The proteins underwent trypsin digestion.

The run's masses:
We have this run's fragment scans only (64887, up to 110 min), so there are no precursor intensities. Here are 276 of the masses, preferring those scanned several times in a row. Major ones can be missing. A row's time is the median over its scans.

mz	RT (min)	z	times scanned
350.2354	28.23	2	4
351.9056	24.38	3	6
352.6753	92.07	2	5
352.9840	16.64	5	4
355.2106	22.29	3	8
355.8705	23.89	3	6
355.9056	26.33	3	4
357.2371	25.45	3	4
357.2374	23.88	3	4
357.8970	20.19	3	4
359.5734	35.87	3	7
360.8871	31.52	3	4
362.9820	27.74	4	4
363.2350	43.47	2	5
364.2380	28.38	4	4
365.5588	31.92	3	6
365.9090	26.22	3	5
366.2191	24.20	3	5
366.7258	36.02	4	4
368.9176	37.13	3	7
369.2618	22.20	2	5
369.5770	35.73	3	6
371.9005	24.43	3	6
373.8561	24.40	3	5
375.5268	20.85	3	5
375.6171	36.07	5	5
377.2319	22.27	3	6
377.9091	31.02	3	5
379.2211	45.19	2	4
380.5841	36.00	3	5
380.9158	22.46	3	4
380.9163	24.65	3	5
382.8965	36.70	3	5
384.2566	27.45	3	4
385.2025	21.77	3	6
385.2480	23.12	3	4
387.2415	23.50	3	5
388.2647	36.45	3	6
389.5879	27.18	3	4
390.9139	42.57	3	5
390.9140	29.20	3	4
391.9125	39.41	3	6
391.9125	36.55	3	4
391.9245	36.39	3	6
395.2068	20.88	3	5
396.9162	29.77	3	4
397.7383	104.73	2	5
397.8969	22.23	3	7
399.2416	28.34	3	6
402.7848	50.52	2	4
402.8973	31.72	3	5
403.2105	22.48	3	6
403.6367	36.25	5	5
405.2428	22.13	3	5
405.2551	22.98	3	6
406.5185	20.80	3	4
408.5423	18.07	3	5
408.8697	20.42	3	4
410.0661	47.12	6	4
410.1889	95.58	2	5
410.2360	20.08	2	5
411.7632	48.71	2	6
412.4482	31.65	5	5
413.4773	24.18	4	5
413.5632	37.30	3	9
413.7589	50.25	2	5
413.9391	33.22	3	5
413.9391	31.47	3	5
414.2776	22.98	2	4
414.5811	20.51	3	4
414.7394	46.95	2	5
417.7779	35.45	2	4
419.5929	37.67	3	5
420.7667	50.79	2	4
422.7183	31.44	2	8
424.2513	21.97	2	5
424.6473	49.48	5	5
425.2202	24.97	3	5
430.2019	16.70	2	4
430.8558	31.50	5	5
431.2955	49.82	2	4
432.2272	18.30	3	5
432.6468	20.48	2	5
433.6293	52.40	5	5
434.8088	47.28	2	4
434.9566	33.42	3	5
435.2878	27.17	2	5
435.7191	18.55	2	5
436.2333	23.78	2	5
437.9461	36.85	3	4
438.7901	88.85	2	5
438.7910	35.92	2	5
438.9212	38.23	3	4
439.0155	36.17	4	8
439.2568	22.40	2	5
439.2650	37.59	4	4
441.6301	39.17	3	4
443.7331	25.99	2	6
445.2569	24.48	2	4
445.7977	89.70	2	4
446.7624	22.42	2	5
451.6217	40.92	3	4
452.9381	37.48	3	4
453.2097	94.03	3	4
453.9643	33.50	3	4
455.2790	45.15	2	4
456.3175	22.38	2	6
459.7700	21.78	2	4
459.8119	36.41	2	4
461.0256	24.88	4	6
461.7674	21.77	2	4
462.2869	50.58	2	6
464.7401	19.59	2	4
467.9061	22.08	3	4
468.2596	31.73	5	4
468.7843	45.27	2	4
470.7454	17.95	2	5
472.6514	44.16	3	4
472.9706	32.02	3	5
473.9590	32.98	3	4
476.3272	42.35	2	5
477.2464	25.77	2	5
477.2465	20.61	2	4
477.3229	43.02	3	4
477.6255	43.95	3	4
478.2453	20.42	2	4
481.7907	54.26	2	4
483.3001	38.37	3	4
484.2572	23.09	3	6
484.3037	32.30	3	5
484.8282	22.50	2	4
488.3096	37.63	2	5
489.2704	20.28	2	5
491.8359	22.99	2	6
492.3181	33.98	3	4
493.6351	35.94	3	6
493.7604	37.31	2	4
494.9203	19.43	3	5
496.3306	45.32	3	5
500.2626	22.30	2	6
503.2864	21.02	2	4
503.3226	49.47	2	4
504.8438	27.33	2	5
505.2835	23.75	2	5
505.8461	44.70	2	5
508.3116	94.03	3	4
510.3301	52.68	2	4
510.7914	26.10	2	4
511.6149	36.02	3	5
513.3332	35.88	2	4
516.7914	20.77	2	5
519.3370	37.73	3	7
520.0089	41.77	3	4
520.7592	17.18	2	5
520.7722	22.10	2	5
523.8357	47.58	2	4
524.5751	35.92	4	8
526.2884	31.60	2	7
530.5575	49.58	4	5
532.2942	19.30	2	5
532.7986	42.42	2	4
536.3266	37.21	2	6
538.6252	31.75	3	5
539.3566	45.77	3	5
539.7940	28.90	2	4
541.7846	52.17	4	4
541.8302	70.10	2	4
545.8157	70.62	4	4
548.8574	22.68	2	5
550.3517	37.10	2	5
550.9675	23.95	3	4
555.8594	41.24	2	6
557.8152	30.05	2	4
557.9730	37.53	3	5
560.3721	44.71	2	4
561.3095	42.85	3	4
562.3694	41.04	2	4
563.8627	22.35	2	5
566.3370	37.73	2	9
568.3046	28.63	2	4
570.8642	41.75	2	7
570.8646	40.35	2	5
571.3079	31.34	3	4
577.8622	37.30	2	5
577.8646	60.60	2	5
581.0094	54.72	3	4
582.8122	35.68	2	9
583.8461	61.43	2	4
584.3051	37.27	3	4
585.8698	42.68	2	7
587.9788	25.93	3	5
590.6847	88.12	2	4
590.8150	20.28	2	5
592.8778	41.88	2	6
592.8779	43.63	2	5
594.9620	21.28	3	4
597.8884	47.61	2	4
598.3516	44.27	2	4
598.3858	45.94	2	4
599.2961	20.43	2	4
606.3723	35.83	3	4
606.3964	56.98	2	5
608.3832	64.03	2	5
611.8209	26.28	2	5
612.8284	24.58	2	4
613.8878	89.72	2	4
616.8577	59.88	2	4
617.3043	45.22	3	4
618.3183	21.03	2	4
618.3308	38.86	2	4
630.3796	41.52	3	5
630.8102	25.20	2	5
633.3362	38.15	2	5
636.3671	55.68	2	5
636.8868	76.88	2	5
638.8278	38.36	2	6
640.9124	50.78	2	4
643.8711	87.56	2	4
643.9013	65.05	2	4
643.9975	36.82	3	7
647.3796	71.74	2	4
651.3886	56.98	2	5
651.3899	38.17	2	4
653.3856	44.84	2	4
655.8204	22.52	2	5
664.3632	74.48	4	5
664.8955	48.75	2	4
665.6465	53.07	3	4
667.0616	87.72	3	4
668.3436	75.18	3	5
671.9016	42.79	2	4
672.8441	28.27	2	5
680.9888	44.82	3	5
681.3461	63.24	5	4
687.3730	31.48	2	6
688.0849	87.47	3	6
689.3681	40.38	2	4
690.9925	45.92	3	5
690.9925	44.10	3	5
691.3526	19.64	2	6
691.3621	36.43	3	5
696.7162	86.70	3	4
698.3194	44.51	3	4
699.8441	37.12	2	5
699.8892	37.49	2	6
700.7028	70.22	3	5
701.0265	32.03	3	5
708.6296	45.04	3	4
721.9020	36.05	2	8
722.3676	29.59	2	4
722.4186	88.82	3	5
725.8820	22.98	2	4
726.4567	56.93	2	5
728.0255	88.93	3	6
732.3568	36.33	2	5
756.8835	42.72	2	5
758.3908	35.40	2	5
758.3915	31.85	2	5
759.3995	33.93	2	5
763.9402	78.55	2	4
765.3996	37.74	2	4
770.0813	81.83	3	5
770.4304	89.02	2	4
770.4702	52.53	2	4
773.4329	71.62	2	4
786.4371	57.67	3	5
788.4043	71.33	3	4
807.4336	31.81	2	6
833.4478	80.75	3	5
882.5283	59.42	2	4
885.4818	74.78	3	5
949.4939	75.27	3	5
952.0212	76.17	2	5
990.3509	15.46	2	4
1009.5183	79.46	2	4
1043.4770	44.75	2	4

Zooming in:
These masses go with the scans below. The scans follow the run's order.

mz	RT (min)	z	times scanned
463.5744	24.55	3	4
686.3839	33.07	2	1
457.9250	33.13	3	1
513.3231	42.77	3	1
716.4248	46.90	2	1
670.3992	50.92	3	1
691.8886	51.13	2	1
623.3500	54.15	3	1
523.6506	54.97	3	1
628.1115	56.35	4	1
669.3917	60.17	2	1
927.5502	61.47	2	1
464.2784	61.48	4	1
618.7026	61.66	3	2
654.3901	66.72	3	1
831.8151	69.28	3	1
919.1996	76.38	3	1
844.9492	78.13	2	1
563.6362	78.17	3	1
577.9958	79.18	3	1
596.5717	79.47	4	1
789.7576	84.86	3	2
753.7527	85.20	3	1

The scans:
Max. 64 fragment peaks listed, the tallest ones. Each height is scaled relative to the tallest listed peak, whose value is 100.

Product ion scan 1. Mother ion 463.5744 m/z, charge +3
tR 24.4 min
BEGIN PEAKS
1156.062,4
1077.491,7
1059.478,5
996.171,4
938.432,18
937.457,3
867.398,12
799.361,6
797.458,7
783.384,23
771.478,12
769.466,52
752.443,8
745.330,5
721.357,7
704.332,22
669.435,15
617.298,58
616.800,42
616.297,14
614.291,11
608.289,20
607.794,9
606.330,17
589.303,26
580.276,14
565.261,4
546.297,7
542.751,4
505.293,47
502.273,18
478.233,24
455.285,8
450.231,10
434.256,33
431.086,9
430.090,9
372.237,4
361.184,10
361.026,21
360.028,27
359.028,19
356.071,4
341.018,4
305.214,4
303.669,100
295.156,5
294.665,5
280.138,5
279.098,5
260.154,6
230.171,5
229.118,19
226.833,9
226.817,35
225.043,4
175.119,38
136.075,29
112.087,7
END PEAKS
Leading candidate: (tmtpro)-EAYDSSTRR - 0.99
Peak identities: 175.12 [y1], 260.15 [y4 2+], 606.33 [y5], 303.67 [y5 2+], 721.36 [y6], 361.18 [y6 2+], 478.23 [y8 2+], 434.26 [b1], 505.29 [b2], 783.38 [b4], 502.27 [y4-NH3], 589.30 [y5-NH3], 294.67 [y5-H2O 2+], 295.16 [y5-NH3 2+], 704.33 [y6-NH3], 867.40 [y7-NH3], 938.43 [y8-NH3], 279.10 [internal YD], 112.09 [Imm-R-NH3], 136.08 [Imm-Y], 305.21 [whole tag]

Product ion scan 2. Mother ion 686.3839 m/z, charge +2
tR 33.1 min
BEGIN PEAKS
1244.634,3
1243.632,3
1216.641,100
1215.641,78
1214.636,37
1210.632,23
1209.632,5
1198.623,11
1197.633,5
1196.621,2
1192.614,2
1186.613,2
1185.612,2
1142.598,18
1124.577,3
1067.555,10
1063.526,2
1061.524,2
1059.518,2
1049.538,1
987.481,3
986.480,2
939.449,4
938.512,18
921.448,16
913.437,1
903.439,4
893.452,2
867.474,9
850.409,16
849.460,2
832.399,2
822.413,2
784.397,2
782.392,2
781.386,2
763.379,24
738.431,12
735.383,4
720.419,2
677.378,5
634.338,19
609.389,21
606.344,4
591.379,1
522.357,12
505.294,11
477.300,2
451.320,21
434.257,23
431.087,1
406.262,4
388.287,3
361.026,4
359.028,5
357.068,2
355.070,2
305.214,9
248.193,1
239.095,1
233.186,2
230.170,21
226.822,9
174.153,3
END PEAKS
Leading candidate: (tmtpro)-EAEESAK(tmtpro) - 0.99
Peak identities: 451.32 [y1], 522.36 [y2], 609.39 [y3], 738.43 [y4], 867.47 [y5], 938.51 [y6], 434.26 [b1], 505.29 [b2], 634.34 [b3], 763.38 [b4], 850.41 [b5], 921.45 [b6], 591.38 [y3-H2O], 720.42 [y4-H2O], 849.46 [y5-H2O], 832.40 [b5-H2O], 903.44 [b6-H2O], 406.26 [a1], 477.30 [a2], 606.34 [a3], 735.38 [a4], 822.41 [a5], 893.45 [a6], 677.38 [precursor-H2O 2+], 305.21 [whole tag]

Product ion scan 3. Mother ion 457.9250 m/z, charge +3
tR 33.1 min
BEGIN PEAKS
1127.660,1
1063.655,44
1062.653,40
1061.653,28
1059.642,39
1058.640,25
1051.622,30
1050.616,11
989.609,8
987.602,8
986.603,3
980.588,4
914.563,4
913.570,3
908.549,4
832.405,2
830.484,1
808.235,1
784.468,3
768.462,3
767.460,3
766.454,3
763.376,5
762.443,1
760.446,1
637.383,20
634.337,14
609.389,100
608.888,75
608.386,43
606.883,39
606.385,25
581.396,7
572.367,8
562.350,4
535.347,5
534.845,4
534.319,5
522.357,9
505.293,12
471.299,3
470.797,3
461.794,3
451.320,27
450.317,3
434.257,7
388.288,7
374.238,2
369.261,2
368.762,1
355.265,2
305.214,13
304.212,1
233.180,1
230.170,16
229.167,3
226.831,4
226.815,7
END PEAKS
Same neutral mass as scan 2, in a different charge state and at about the same time. The peaks in common include scan 2's b1, b2, b3, b4, y1, y2 and y3.
Leading candidate: (tmtpro)-EAEESAK(tmtpro) - 0.99
Peak identities: 451.32 [y1], 522.36 [y2], 609.39 [y3], 434.26 [b1], 505.29 [b2], 634.34 [b3], 763.38 [b4], 832.41 [b5-H2O], 305.21 [whole tag]

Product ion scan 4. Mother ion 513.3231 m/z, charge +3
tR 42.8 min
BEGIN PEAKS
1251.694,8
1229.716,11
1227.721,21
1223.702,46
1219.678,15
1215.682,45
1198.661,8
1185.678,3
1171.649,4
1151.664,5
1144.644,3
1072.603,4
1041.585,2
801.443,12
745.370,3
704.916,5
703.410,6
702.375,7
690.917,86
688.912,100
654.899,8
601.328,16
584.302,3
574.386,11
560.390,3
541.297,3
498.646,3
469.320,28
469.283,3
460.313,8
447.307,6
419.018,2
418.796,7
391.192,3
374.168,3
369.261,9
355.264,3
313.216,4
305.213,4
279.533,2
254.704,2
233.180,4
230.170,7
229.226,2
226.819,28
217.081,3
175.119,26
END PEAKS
Leading candidate: (tmtpro)-K(tmtpro)VTPISER - 0.99
Peak identities: 175.12 [y1], 391.19 [y3], 601.33 [y5], 702.38 [y6], 801.44 [y7], 369.26 [b1 2+], 418.80 [b2 2+], 469.32 [b3 2+], 574.39 [b5 2+], 374.17 [y3-NH3], 584.30 [y5-NH3], 460.31 [b3-H2O 2+], 305.21 [whole tag]

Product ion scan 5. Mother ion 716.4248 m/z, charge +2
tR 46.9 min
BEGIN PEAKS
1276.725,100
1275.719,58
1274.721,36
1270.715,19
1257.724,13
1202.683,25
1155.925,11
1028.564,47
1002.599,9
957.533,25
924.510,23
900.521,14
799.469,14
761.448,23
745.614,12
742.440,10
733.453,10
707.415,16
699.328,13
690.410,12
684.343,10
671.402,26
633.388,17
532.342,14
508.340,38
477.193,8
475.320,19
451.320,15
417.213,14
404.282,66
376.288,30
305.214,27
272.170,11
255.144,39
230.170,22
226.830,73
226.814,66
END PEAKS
Leading candidate: (tmtpro)-VAGTGAYGK(tmtpro) - 0.99
Peak identities: 451.32 [y1], 508.34 [y2], 671.40 [y3], 742.44 [y4], 799.47 [y5], 900.52 [y6], 957.53 [y7], 1028.56 [y8], 404.28 [b1], 475.32 [b2], 532.34 [b3], 633.39 [b4], 690.41 [b5], 761.45 [b6], 924.51 [b7], 376.29 [a1], 733.45 [a6], 707.42 [precursor-H2O 2+], 305.21 [whole tag]

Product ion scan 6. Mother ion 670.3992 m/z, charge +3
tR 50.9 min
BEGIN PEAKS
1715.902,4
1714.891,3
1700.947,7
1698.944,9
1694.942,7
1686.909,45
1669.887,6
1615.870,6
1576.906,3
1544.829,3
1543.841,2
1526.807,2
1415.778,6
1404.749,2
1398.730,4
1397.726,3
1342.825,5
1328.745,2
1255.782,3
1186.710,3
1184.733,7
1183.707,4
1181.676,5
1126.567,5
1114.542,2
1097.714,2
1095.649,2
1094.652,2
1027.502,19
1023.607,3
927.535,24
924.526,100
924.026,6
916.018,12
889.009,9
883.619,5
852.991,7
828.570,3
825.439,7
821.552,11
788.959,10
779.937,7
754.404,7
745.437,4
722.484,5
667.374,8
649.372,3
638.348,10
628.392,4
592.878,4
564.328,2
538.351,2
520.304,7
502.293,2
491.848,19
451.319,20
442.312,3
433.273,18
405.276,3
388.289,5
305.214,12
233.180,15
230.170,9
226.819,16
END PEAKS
Leading candidate: (tmtpro)-QSFSASDVK(tmtpro)K(tmtpro) - 0.99
Peak identities: 451.32 [y1], 883.62 [y2], 442.31 [y2 2+], 491.85 [y3 2+], 1097.71 [y4], 1184.73 [y5], 592.88 [y5 2+], 1255.78 [y6], 628.39 [y6 2+], 1342.83 [y7], 745.44 [y8 2+], 1576.91 [y9], 788.96 [y9 2+], 433.27 [b1], 520.30 [b2], 667.37 [b3], 754.40 [b4], 825.44 [b5], 1027.50 [b7], 1126.57 [b8], 779.94 [b9 2+], 502.29 [b2-H2O], 405.28 [a1], 305.21 [whole tag]

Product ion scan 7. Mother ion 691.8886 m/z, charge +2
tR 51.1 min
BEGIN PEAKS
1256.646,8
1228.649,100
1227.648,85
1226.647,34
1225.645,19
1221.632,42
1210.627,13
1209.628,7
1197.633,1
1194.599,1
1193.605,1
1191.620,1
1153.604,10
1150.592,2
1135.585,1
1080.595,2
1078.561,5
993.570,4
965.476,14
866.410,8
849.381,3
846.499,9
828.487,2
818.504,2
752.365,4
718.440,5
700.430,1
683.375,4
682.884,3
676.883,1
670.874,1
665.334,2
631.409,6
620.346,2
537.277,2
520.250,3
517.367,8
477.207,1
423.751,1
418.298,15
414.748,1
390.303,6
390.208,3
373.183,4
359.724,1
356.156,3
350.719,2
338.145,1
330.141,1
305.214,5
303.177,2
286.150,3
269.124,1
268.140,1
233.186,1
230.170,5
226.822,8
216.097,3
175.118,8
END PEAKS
Leading candidate: (tmtpro)-LVNSQFSQR - 0.99
Peak identities: 175.12 [y1], 303.18 [y2], 390.21 [y3], 537.28 [y4], 665.33 [y5], 752.37 [y6], 866.41 [y7], 965.48 [y8], 418.30 [b1], 517.37 [b2], 631.41 [b3], 718.44 [b4], 846.50 [b5], 993.57 [b6], 1080.60 [b7], 286.15 [y2-NH3], 373.18 [y3-NH3], 520.25 [y4-NH3], 849.38 [y7-NH3], 700.43 [b4-H2O], 828.49 [b5-H2O], 1191.62 [b8-NH3], 390.30 [a1], 818.50 [a5], 682.88 [precursor-H2O 2+], 683.38 [precursor-NH3 2+], 330.14 [internal NSQ], 477.21 [internal NSQF], 305.21 [whole tag]

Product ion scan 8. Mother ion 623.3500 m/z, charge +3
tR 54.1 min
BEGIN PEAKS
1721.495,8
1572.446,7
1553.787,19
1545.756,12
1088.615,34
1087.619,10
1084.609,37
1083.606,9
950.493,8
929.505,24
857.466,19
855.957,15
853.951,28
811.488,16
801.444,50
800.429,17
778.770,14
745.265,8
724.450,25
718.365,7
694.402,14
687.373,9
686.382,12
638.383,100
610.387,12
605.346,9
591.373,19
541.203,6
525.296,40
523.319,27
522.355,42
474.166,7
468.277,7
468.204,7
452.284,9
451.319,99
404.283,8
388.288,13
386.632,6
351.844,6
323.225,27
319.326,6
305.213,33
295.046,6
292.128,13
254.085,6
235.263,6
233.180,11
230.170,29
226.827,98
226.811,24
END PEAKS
Leading candidate: (tmtpro)-YGIYQQSTTAK(tmtpro) - 0.99
Peak identities: 451.32 [y1], 522.36 [y2], 724.45 [y4], 811.49 [y5], 468.28 [b1], 525.30 [b2], 638.38 [b3], 801.44 [b4], 929.51 [b5], 610.39 [a3], 305.21 [whole tag]

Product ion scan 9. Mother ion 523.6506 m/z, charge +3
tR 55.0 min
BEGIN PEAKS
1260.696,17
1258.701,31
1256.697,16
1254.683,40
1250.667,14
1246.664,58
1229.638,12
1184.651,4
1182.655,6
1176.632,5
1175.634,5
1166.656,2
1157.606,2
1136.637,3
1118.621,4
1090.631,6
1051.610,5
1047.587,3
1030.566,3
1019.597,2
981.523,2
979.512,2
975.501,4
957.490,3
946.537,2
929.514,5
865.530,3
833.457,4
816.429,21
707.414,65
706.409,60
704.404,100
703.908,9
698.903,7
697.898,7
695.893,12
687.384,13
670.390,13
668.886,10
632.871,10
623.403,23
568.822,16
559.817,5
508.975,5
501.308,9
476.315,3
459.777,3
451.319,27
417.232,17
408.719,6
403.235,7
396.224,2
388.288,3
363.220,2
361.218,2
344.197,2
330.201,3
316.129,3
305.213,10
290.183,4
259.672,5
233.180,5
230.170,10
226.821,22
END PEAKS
Leading candidate: (tmtpro)-GRWEITAK(tmtpro) - 0.99
Peak identities: 451.32 [y1], 623.40 [y3], 865.53 [y5], 1051.61 [y6], 259.67 [b2 2+], 833.46 [b4], 417.23 [b4 2+], 946.54 [b5], 1047.59 [b6], 1118.62 [b7], 559.82 [b7 2+], 501.31 [b2-NH3], 687.38 [b3-NH3], 344.20 [b3-NH3 2+], 816.43 [b4-NH3], 408.72 [b4-NH3 2+], 929.51 [b5-NH3], 1030.57 [b6-NH3], 1019.60 [a6], 1090.63 [a7], 305.21 [whole tag]

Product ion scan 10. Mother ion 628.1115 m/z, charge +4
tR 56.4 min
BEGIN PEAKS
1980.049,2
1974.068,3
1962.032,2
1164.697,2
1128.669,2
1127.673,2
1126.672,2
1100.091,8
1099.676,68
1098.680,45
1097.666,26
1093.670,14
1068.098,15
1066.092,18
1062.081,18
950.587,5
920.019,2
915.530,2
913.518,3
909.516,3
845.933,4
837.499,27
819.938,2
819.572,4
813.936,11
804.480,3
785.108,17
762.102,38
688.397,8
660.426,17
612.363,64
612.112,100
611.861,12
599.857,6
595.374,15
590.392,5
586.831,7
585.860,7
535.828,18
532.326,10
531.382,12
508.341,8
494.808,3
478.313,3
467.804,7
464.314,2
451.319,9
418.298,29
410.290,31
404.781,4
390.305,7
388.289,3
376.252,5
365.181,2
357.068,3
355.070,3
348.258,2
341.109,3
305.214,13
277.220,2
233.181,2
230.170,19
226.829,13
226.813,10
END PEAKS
Leading candidate: (tmtpro)-AK(tmtpro)FDQM(ox)TEDLVK(tmtpro)R - 0.90
Peak identities: 819.57 [y4], 410.29 [y4 2+], 467.80 [y5 2+], 532.33 [y6 2+], 1164.70 [y7], 376.25 [b1], 404.78 [b2 2+], 478.31 [b3 2+], 535.83 [b4 2+], 599.86 [b5 2+], 845.93 [b9 2+], 590.39 [y2-NH3], 348.26 [a1], 612.11 [precursor-CH4SO 4+], 305.21 [whole tag], 612.36 [precursor-CH4SO 4+ isotope]

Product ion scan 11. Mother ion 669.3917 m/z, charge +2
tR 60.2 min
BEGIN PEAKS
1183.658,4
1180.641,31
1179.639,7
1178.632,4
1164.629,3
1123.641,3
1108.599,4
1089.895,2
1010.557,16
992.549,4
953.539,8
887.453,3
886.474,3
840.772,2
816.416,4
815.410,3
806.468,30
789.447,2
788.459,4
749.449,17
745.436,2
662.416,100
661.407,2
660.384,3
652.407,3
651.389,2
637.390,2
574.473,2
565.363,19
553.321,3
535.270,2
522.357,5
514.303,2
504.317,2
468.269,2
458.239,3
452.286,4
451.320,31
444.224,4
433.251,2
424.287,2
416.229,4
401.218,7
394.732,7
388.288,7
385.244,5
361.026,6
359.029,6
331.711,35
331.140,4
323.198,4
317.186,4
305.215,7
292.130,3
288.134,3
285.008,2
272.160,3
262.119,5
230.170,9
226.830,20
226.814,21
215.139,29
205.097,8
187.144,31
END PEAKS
Leading candidate: TIIGFGSPNK(tmtpro) - 0.99
Peak identities: 451.32 [y1], 565.36 [y2], 662.42 [y3], 749.45 [y4], 806.47 [y5], 953.54 [y6], 1010.56 [y7], 1123.64 [y8], 215.14 [b2], 385.24 [b4], 887.45 [b9], 788.46 [y5-H2O], 789.45 [y5-NH3], 394.73 [y5-H2O 2+], 468.27 [y6-H2O 2+], 992.55 [y7-H2O], 553.32 [y8-H2O 2+], 514.30 [b5-H2O], 187.14 [a2], 660.38 [precursor-H2O 2+], 205.10 [internal GF], 262.12 [internal GFG], 292.13 [internal FGS], 305.22 [whole tag]

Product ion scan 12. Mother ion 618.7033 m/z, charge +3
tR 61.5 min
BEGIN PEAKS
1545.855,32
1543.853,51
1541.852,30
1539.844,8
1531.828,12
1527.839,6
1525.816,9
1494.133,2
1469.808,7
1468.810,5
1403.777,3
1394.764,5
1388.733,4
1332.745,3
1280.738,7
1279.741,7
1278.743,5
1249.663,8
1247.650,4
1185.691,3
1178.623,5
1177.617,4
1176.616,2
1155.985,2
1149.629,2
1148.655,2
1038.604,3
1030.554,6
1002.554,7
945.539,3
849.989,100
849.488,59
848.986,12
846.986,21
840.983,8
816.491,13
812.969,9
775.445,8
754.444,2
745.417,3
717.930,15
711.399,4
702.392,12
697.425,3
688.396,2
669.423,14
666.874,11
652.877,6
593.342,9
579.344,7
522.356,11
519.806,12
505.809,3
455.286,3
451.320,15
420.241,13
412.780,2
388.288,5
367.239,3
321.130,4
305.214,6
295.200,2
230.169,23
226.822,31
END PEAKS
Leading candidate: (tmtpro)-DK(tmtpro)GEFFAK(tmtpro) - 0.99
Peak identities: 451.32 [y1], 522.36 [y2], 669.42 [y3], 816.49 [y4], 945.54 [y5], 1002.55 [y6], 717.93 [y7 2+], 420.24 [b1], 455.29 [b3 2+], 1038.60 [b4], 519.81 [b4 2+], 593.34 [b5 2+], 1332.75 [b6], 666.87 [b6 2+], 1403.78 [b7], 702.39 [b7 2+], 305.21 [whole tag]

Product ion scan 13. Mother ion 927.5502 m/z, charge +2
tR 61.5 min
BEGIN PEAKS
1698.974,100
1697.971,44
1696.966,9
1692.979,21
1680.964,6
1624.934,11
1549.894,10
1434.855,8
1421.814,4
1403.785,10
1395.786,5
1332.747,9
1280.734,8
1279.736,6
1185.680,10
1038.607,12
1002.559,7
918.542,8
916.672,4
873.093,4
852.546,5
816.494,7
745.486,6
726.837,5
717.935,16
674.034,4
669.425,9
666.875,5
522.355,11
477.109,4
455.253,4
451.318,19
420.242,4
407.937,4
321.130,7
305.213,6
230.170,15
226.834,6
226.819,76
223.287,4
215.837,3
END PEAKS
Same neutral mass as scan 12, at another charge and at about the same time. Shared peaks include that scan's b6 2+, b7, y1, y2, y3, y4, y6 and y7 2+.
Leading candidate: (tmtpro)-DK(tmtpro)GEFFAK(tmtpro) - 0.99
Peak identities: 451.32 [y1], 522.36 [y2], 669.43 [y3], 816.49 [y4], 1002.56 [y6], 1434.86 [y7], 717.94 [y7 2+], 420.24 [b1], 852.55 [b2], 1038.61 [b4], 1185.68 [b5], 1332.75 [b6], 666.88 [b6 2+], 1403.79 [b7], 918.54 [precursor-H2O 2+], 305.21 [whole tag]

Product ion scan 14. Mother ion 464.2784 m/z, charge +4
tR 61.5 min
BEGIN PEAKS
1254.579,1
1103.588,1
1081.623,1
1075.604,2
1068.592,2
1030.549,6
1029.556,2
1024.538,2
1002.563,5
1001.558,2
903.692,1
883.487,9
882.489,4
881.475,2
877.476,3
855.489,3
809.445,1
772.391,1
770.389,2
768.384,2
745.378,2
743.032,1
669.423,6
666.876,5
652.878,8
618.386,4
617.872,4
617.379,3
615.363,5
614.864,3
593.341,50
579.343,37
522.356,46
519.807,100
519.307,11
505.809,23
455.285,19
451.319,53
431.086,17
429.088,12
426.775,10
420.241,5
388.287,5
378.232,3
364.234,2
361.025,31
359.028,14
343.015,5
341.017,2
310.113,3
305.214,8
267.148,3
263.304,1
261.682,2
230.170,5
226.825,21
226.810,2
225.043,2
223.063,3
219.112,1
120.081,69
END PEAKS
The same neutral mass as scan 13, at another charge and at about the same time. Recurring here: that scan's b1, b6 2+, y1, y2, y3 and y6.
Leading candidate: (tmtpro)-DK(tmtpro)GEFFAK(tmtpro) - 0.99
Peak identities: 451.32 [y1], 522.36 [y2], 261.68 [y2 2+], 669.42 [y3], 1002.56 [y6], 420.24 [b1], 426.78 [b2 2+], 455.29 [b3 2+], 519.81 [b4 2+], 593.34 [b5 2+], 666.88 [b6 2+], 219.11 [internal FA], 120.08 [Imm-F], 305.21 [whole tag]

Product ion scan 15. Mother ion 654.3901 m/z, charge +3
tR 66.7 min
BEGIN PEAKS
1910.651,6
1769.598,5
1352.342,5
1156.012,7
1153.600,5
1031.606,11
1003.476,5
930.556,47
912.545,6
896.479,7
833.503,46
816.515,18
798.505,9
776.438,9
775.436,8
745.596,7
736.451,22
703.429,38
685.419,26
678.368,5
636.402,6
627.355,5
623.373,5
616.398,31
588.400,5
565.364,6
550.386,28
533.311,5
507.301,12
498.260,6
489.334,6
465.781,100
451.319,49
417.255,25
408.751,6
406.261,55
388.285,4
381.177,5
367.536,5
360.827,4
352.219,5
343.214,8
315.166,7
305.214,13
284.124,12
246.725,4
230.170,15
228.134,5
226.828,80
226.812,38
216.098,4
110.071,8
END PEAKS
Leading candidate: (tmtpro)-TPLSLNTPPGEVK(tmtpro) - 0.99
Peak identities: 451.32 [y1], 550.39 [y2], 736.45 [y4], 833.50 [y5], 417.26 [y5 2+], 465.78 [y6 2+], 406.26 [b1], 616.40 [b3], 703.43 [b4], 816.52 [b5], 930.56 [b6], 1031.61 [b7], 507.30 [y7-H2O 2+], 685.42 [b4-H2O], 798.51 [b5-H2O], 912.55 [b6-H2O], 588.40 [a3], 216.10 [internal NT], 228.13 [internal LN], 284.12 [internal PGE], 315.17 [internal SLN], 381.18 [internal PPGE], 305.21 [whole tag]

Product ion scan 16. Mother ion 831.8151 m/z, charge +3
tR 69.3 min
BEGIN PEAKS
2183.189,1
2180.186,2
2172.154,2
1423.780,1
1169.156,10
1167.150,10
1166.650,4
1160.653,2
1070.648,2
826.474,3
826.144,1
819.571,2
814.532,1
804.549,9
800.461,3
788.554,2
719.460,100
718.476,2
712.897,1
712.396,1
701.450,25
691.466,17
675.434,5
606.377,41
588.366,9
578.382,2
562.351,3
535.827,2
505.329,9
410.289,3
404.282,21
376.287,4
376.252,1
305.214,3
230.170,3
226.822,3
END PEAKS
Relative to scan 10, this peptide measures about 15.99 Da lighter. Recurring here: that scan's b1, b4 2+, y4 and y4 2+.
Leading candidate: (tmtpro)-AK(tmtpro)FDQMTEDLVK(tmtpro)R - 0.90
Peak identities: 819.57 [y4], 410.29 [y4 2+], 1423.78 [y9], 712.40 [y9 2+], 376.25 [b1], 1070.65 [b4], 535.83 [b4 2+], 826.14 [precursor-NH3 3+], 305.21 [whole tag], 712.90 [y9 2+ isotope], 826.47 [precursor-NH3 3+ isotope]

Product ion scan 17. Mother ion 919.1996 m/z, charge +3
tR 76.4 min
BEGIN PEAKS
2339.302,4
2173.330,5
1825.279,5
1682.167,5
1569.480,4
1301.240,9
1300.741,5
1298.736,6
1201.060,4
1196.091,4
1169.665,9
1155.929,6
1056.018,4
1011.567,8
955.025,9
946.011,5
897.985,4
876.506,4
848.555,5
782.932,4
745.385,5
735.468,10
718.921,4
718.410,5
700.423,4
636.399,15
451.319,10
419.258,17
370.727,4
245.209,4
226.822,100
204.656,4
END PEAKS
Leading candidate: (tmtpro)-NPLAGK(tmtpro)MDEETLIVGQK(tmtpro) - 0.99
Peak identities: 451.32 [y1], 636.40 [y3], 735.47 [y4], 848.56 [y5], 419.26 [b1], 700.42 [b4], 718.41 [b8 2+], 782.93 [b9 2+], 897.99 [b11 2+], 946.01 [b12-NH3 2+]

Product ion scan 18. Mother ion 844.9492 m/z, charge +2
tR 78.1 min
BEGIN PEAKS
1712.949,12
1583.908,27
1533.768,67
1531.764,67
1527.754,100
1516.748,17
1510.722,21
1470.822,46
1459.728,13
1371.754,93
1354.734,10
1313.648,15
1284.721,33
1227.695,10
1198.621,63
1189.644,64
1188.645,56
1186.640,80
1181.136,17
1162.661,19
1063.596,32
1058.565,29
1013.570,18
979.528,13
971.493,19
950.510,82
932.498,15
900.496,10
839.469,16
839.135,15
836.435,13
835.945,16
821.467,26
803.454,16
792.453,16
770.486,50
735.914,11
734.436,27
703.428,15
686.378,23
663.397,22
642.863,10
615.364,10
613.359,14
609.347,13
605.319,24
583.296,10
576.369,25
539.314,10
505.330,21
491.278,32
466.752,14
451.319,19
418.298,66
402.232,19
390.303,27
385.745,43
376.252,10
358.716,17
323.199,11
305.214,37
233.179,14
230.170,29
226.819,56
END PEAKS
Leading candidate: (tmtpro)-ADNISSLTFFNR - 0.90
Peak identities: 583.30 [y4], 971.49 [y8], 1198.62 [y10], 1313.65 [y11], 376.25 [b1], 491.28 [b2], 605.32 [b3], 835.95 [precursor-H2O 2+], 836.44 [precursor-NH3 2+], 305.21 [whole tag]
Likely co-fragmented peptide: (tmtpro)-ISASASEIVSGTLQDYK(tmtpro)R, 3+, precursor 845.14. Ions: 505.33 [b2], 576.37 [b3], 663.40 [b4], 734.44 [b5], 770.49 [y3], 821.47 [b6], 950.51 [b7], 1013.57 [y5], 1063.60 [b8], 1162.66 [b9], 1227.70 [y7], 1284.72 [y8], 1371.75 [y9], 1470.82 [y10], 1583.91 [y11], 1712.95 [y12]

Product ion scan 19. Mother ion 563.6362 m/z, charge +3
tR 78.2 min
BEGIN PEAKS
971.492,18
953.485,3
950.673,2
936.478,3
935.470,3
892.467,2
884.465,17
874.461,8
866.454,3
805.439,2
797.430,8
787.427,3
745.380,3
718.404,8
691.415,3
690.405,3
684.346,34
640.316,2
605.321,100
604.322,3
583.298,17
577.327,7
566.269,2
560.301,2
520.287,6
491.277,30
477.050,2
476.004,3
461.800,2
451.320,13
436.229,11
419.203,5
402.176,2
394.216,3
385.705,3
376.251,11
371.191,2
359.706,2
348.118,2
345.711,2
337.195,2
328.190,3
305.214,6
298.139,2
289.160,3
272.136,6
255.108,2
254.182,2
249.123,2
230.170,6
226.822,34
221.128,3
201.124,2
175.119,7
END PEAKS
Same neutral mass as scan 18, in a different charge state and at about the same time. Shared peaks include that scan's b1, b2, b3, y4 and y8.
Leading candidate: (tmtpro)-ADNISSLTFFNR - 0.99
Peak identities: 175.12 [y1], 289.16 [y2], 436.23 [y3], 583.30 [y4], 684.35 [y5], 797.43 [y6], 884.47 [y7], 971.49 [y8], 376.25 [b1], 491.28 [b2], 605.32 [b3], 718.40 [b4], 805.44 [b5], 892.47 [b6], 272.14 [y2-NH3], 419.20 [y3-NH3], 566.27 [y4-NH3], 866.45 [y7-H2O], 953.49 [y8-H2O], 787.43 [b5-H2O], 874.46 [b6-H2O], 577.33 [a3], 690.41 [a4], 201.12 [internal IS], 221.13 [internal TF-CO], 249.12 [internal TF], 305.21 [whole tag]

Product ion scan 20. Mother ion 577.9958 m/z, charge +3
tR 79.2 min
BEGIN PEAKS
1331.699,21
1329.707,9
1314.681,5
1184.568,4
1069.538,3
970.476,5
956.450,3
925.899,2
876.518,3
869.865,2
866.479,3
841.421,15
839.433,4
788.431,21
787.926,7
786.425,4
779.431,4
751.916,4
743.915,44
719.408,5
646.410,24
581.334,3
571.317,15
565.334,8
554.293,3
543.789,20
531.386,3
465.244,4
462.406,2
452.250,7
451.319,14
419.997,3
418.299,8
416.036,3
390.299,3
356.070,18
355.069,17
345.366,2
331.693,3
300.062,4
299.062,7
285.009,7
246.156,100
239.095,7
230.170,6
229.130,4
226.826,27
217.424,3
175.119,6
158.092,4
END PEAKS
Leading candidate: (tmtpro)-LLDVMERPLDAR - 0.99
Peak identities: 175.12 [y1], 246.16 [y2], 571.32 [y5], 543.79 [y9 2+], 1314.68 [y11], 418.30 [b1], 531.39 [b2], 646.41 [b3], 876.52 [b5], 581.33 [b7 2+], 743.92 [b10 2+], 779.43 [b11 2+], 158.09 [y1-NH3], 229.13 [y2-NH3], 554.29 [y5-NH3], 839.43 [y7-NH3], 970.48 [y8-NH3], 1069.54 [y9-NH3], 1184.57 [y10-NH3], 390.30 [a1]

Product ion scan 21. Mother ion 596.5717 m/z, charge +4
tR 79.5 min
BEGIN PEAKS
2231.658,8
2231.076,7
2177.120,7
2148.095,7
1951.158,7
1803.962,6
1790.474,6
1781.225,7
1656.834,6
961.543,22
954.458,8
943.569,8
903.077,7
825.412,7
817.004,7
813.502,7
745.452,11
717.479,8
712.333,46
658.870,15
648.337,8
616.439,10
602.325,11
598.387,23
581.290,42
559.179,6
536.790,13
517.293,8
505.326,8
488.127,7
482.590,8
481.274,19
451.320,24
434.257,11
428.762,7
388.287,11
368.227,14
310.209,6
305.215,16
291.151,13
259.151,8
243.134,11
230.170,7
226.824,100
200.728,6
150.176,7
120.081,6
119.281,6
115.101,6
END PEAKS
Leading candidate: (tmtpro)-EM(ox)MLELINQPEHFK(tmtpro) - 0.99
Peak identities: 451.32 [y1], 598.39 [y2], 368.23 [y3 2+], 961.54 [y5], 481.27 [y5 2+], 602.33 [y7 2+], 658.87 [y8 2+], 434.26 [b1], 581.29 [b2], 712.33 [b3], 825.41 [b4], 954.46 [b5], 536.79 [y6-NH3 2+], 517.29 [b2-CH4SO], 648.34 [b3-CH4SO], 243.13 [internal LE], 120.08 [Imm-F], 305.22 [whole tag]

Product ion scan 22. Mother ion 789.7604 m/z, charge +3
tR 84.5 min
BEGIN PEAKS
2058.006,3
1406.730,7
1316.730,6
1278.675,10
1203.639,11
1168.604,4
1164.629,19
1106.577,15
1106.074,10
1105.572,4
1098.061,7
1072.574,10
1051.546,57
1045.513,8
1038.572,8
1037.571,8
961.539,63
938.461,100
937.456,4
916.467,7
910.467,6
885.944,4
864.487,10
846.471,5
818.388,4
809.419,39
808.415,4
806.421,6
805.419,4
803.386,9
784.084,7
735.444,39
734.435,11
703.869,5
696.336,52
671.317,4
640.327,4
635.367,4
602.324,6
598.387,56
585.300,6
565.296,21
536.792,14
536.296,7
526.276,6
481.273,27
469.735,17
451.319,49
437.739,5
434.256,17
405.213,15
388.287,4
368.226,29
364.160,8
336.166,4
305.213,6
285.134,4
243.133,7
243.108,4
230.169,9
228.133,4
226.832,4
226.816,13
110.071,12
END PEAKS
Against scan 21, the neutral mass is about 16.00 Da lighter. Shared peaks include that scan's b1, y1, y2, y3 2+, y5, y5 2+ and y7 2+. Moved by the same mass: that scan's b2 to 565.30, b3 to 696.34, b4 to 809.42, b5 to 938.46.
Leading candidate: (tmtpro)-EMMLELINQPEHFK(tmtpro) - 0.99
Peak identities: 451.32 [y1], 598.39 [y2], 735.44 [y3], 368.23 [y3 2+], 864.49 [y4], 961.54 [y5], 481.27 [y5 2+], 1203.64 [y7], 602.32 [y7 2+], 1316.73 [y8], 434.26 [b1], 565.30 [b2], 696.34 [b3], 809.42 [b4], 938.46 [b5], 1051.55 [b6], 1164.63 [b7], 1278.68 [b8], 1406.73 [b9], 846.47 [y4-H2O], 1072.57 [y6-NH3], 536.30 [y6-H2O 2+], 536.79 [y6-NH3 2+], 910.47 [a5], 784.08 [precursor-NH3 3+], 228.13 [internal IN], 243.11 [internal NQ], 243.13 [internal LE], 285.13 [internal HF], 364.16 [internal PEH], 110.07 [Imm-H], 305.21 [whole tag]

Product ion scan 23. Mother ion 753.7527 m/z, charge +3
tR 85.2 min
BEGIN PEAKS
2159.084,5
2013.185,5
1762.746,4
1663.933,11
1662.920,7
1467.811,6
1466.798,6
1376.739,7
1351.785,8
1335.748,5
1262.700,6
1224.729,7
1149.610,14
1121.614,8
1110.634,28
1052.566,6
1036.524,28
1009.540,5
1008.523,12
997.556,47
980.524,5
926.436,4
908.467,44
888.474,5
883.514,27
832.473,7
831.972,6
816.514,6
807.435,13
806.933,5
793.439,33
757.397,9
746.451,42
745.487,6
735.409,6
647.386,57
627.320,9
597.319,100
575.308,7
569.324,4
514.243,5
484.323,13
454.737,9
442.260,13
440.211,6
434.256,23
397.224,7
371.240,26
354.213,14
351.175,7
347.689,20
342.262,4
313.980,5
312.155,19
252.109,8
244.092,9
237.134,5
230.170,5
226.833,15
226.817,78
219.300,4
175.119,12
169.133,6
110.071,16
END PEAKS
Leading candidate: (tmtpro)-EYPVDQLINHVYLPVR - 0.99
Peak identities: 175.12 [y1], 371.24 [y3], 484.32 [y4], 647.39 [y5], 746.45 [y6], 883.51 [y7], 442.26 [y7 2+], 997.56 [y8], 1110.63 [y9], 1351.79 [y11], 1466.80 [y12], 1662.92 [y14], 831.97 [y14 2+], 434.26 [b1], 597.32 [b2], 793.44 [b4], 908.47 [b5], 1036.52 [b6], 1149.61 [b7], 1262.70 [b8], 1376.74 [b9], 757.40 [b10 2+], 806.93 [b11 2+], 888.47 [b12 2+], 354.21 [y3-NH3], 980.52 [y8-NH3], 569.32 [a2], 1121.61 [a7], 237.13 [internal HV], 244.09 [internal DQ], 252.11 [internal NH], 312.16 [internal PVD], 351.18 [internal NHV], 440.21 [internal PVDQ], 514.24 [internal NHVY], 110.07 [Imm-H], 832.47 [y14 2+ isotope], 1467.81 [y12 isotope], 1663.93 [y14 isotope]

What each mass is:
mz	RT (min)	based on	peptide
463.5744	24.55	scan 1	(tmtpro)-EAYDSSTRR
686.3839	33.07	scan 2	(tmtpro)-EAEESAK(tmtpro)
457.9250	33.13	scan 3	(tmtpro)-EAEESAK(tmtpro)
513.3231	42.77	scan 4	(tmtpro)-K(tmtpro)VTPISER
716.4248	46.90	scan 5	(tmtpro)-VAGTGAYGK(tmtpro)
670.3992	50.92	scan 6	(tmtpro)-QSFSASDVK(tmtpro)K(tmtpro)
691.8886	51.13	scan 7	(tmtpro)-LVNSQFSQR
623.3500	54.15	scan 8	(tmtpro)-YGIYQQSTTAK(tmtpro)
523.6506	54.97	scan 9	(tmtpro)-GRWEITAK(tmtpro)
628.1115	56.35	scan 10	(tmtpro)-AK(tmtpro)FDQM(ox)TEDLVK(tmtpro)R
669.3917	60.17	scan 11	TIIGFGSPNK(tmtpro)
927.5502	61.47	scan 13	(tmtpro)-DK(tmtpro)GEFFAK(tmtpro)
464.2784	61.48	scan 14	(tmtpro)-DK(tmtpro)GEFFAK(tmtpro)
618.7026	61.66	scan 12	(tmtpro)-DK(tmtpro)GEFFAK(tmtpro)
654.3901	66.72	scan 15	(tmtpro)-TPLSLNTPPGEVK(tmtpro)
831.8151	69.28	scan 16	(tmtpro)-AK(tmtpro)FDQMTEDLVK(tmtpro)R
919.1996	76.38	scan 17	(tmtpro)-NPLAGK(tmtpro)MDEETLIVGQK(tmtpro)
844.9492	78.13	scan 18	(tmtpro)-ADNISSLTFFNR
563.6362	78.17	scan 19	(tmtpro)-ADNISSLTFFNR
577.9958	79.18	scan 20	(tmtpro)-LLDVMERPLDAR
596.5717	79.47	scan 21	(tmtpro)-EM(ox)MLELINQPEHFK(tmtpro)
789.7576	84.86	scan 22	(tmtpro)-EMMLELINQPEHFK(tmtpro)
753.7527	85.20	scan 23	(tmtpro)-EYPVDQLINHVYLPVR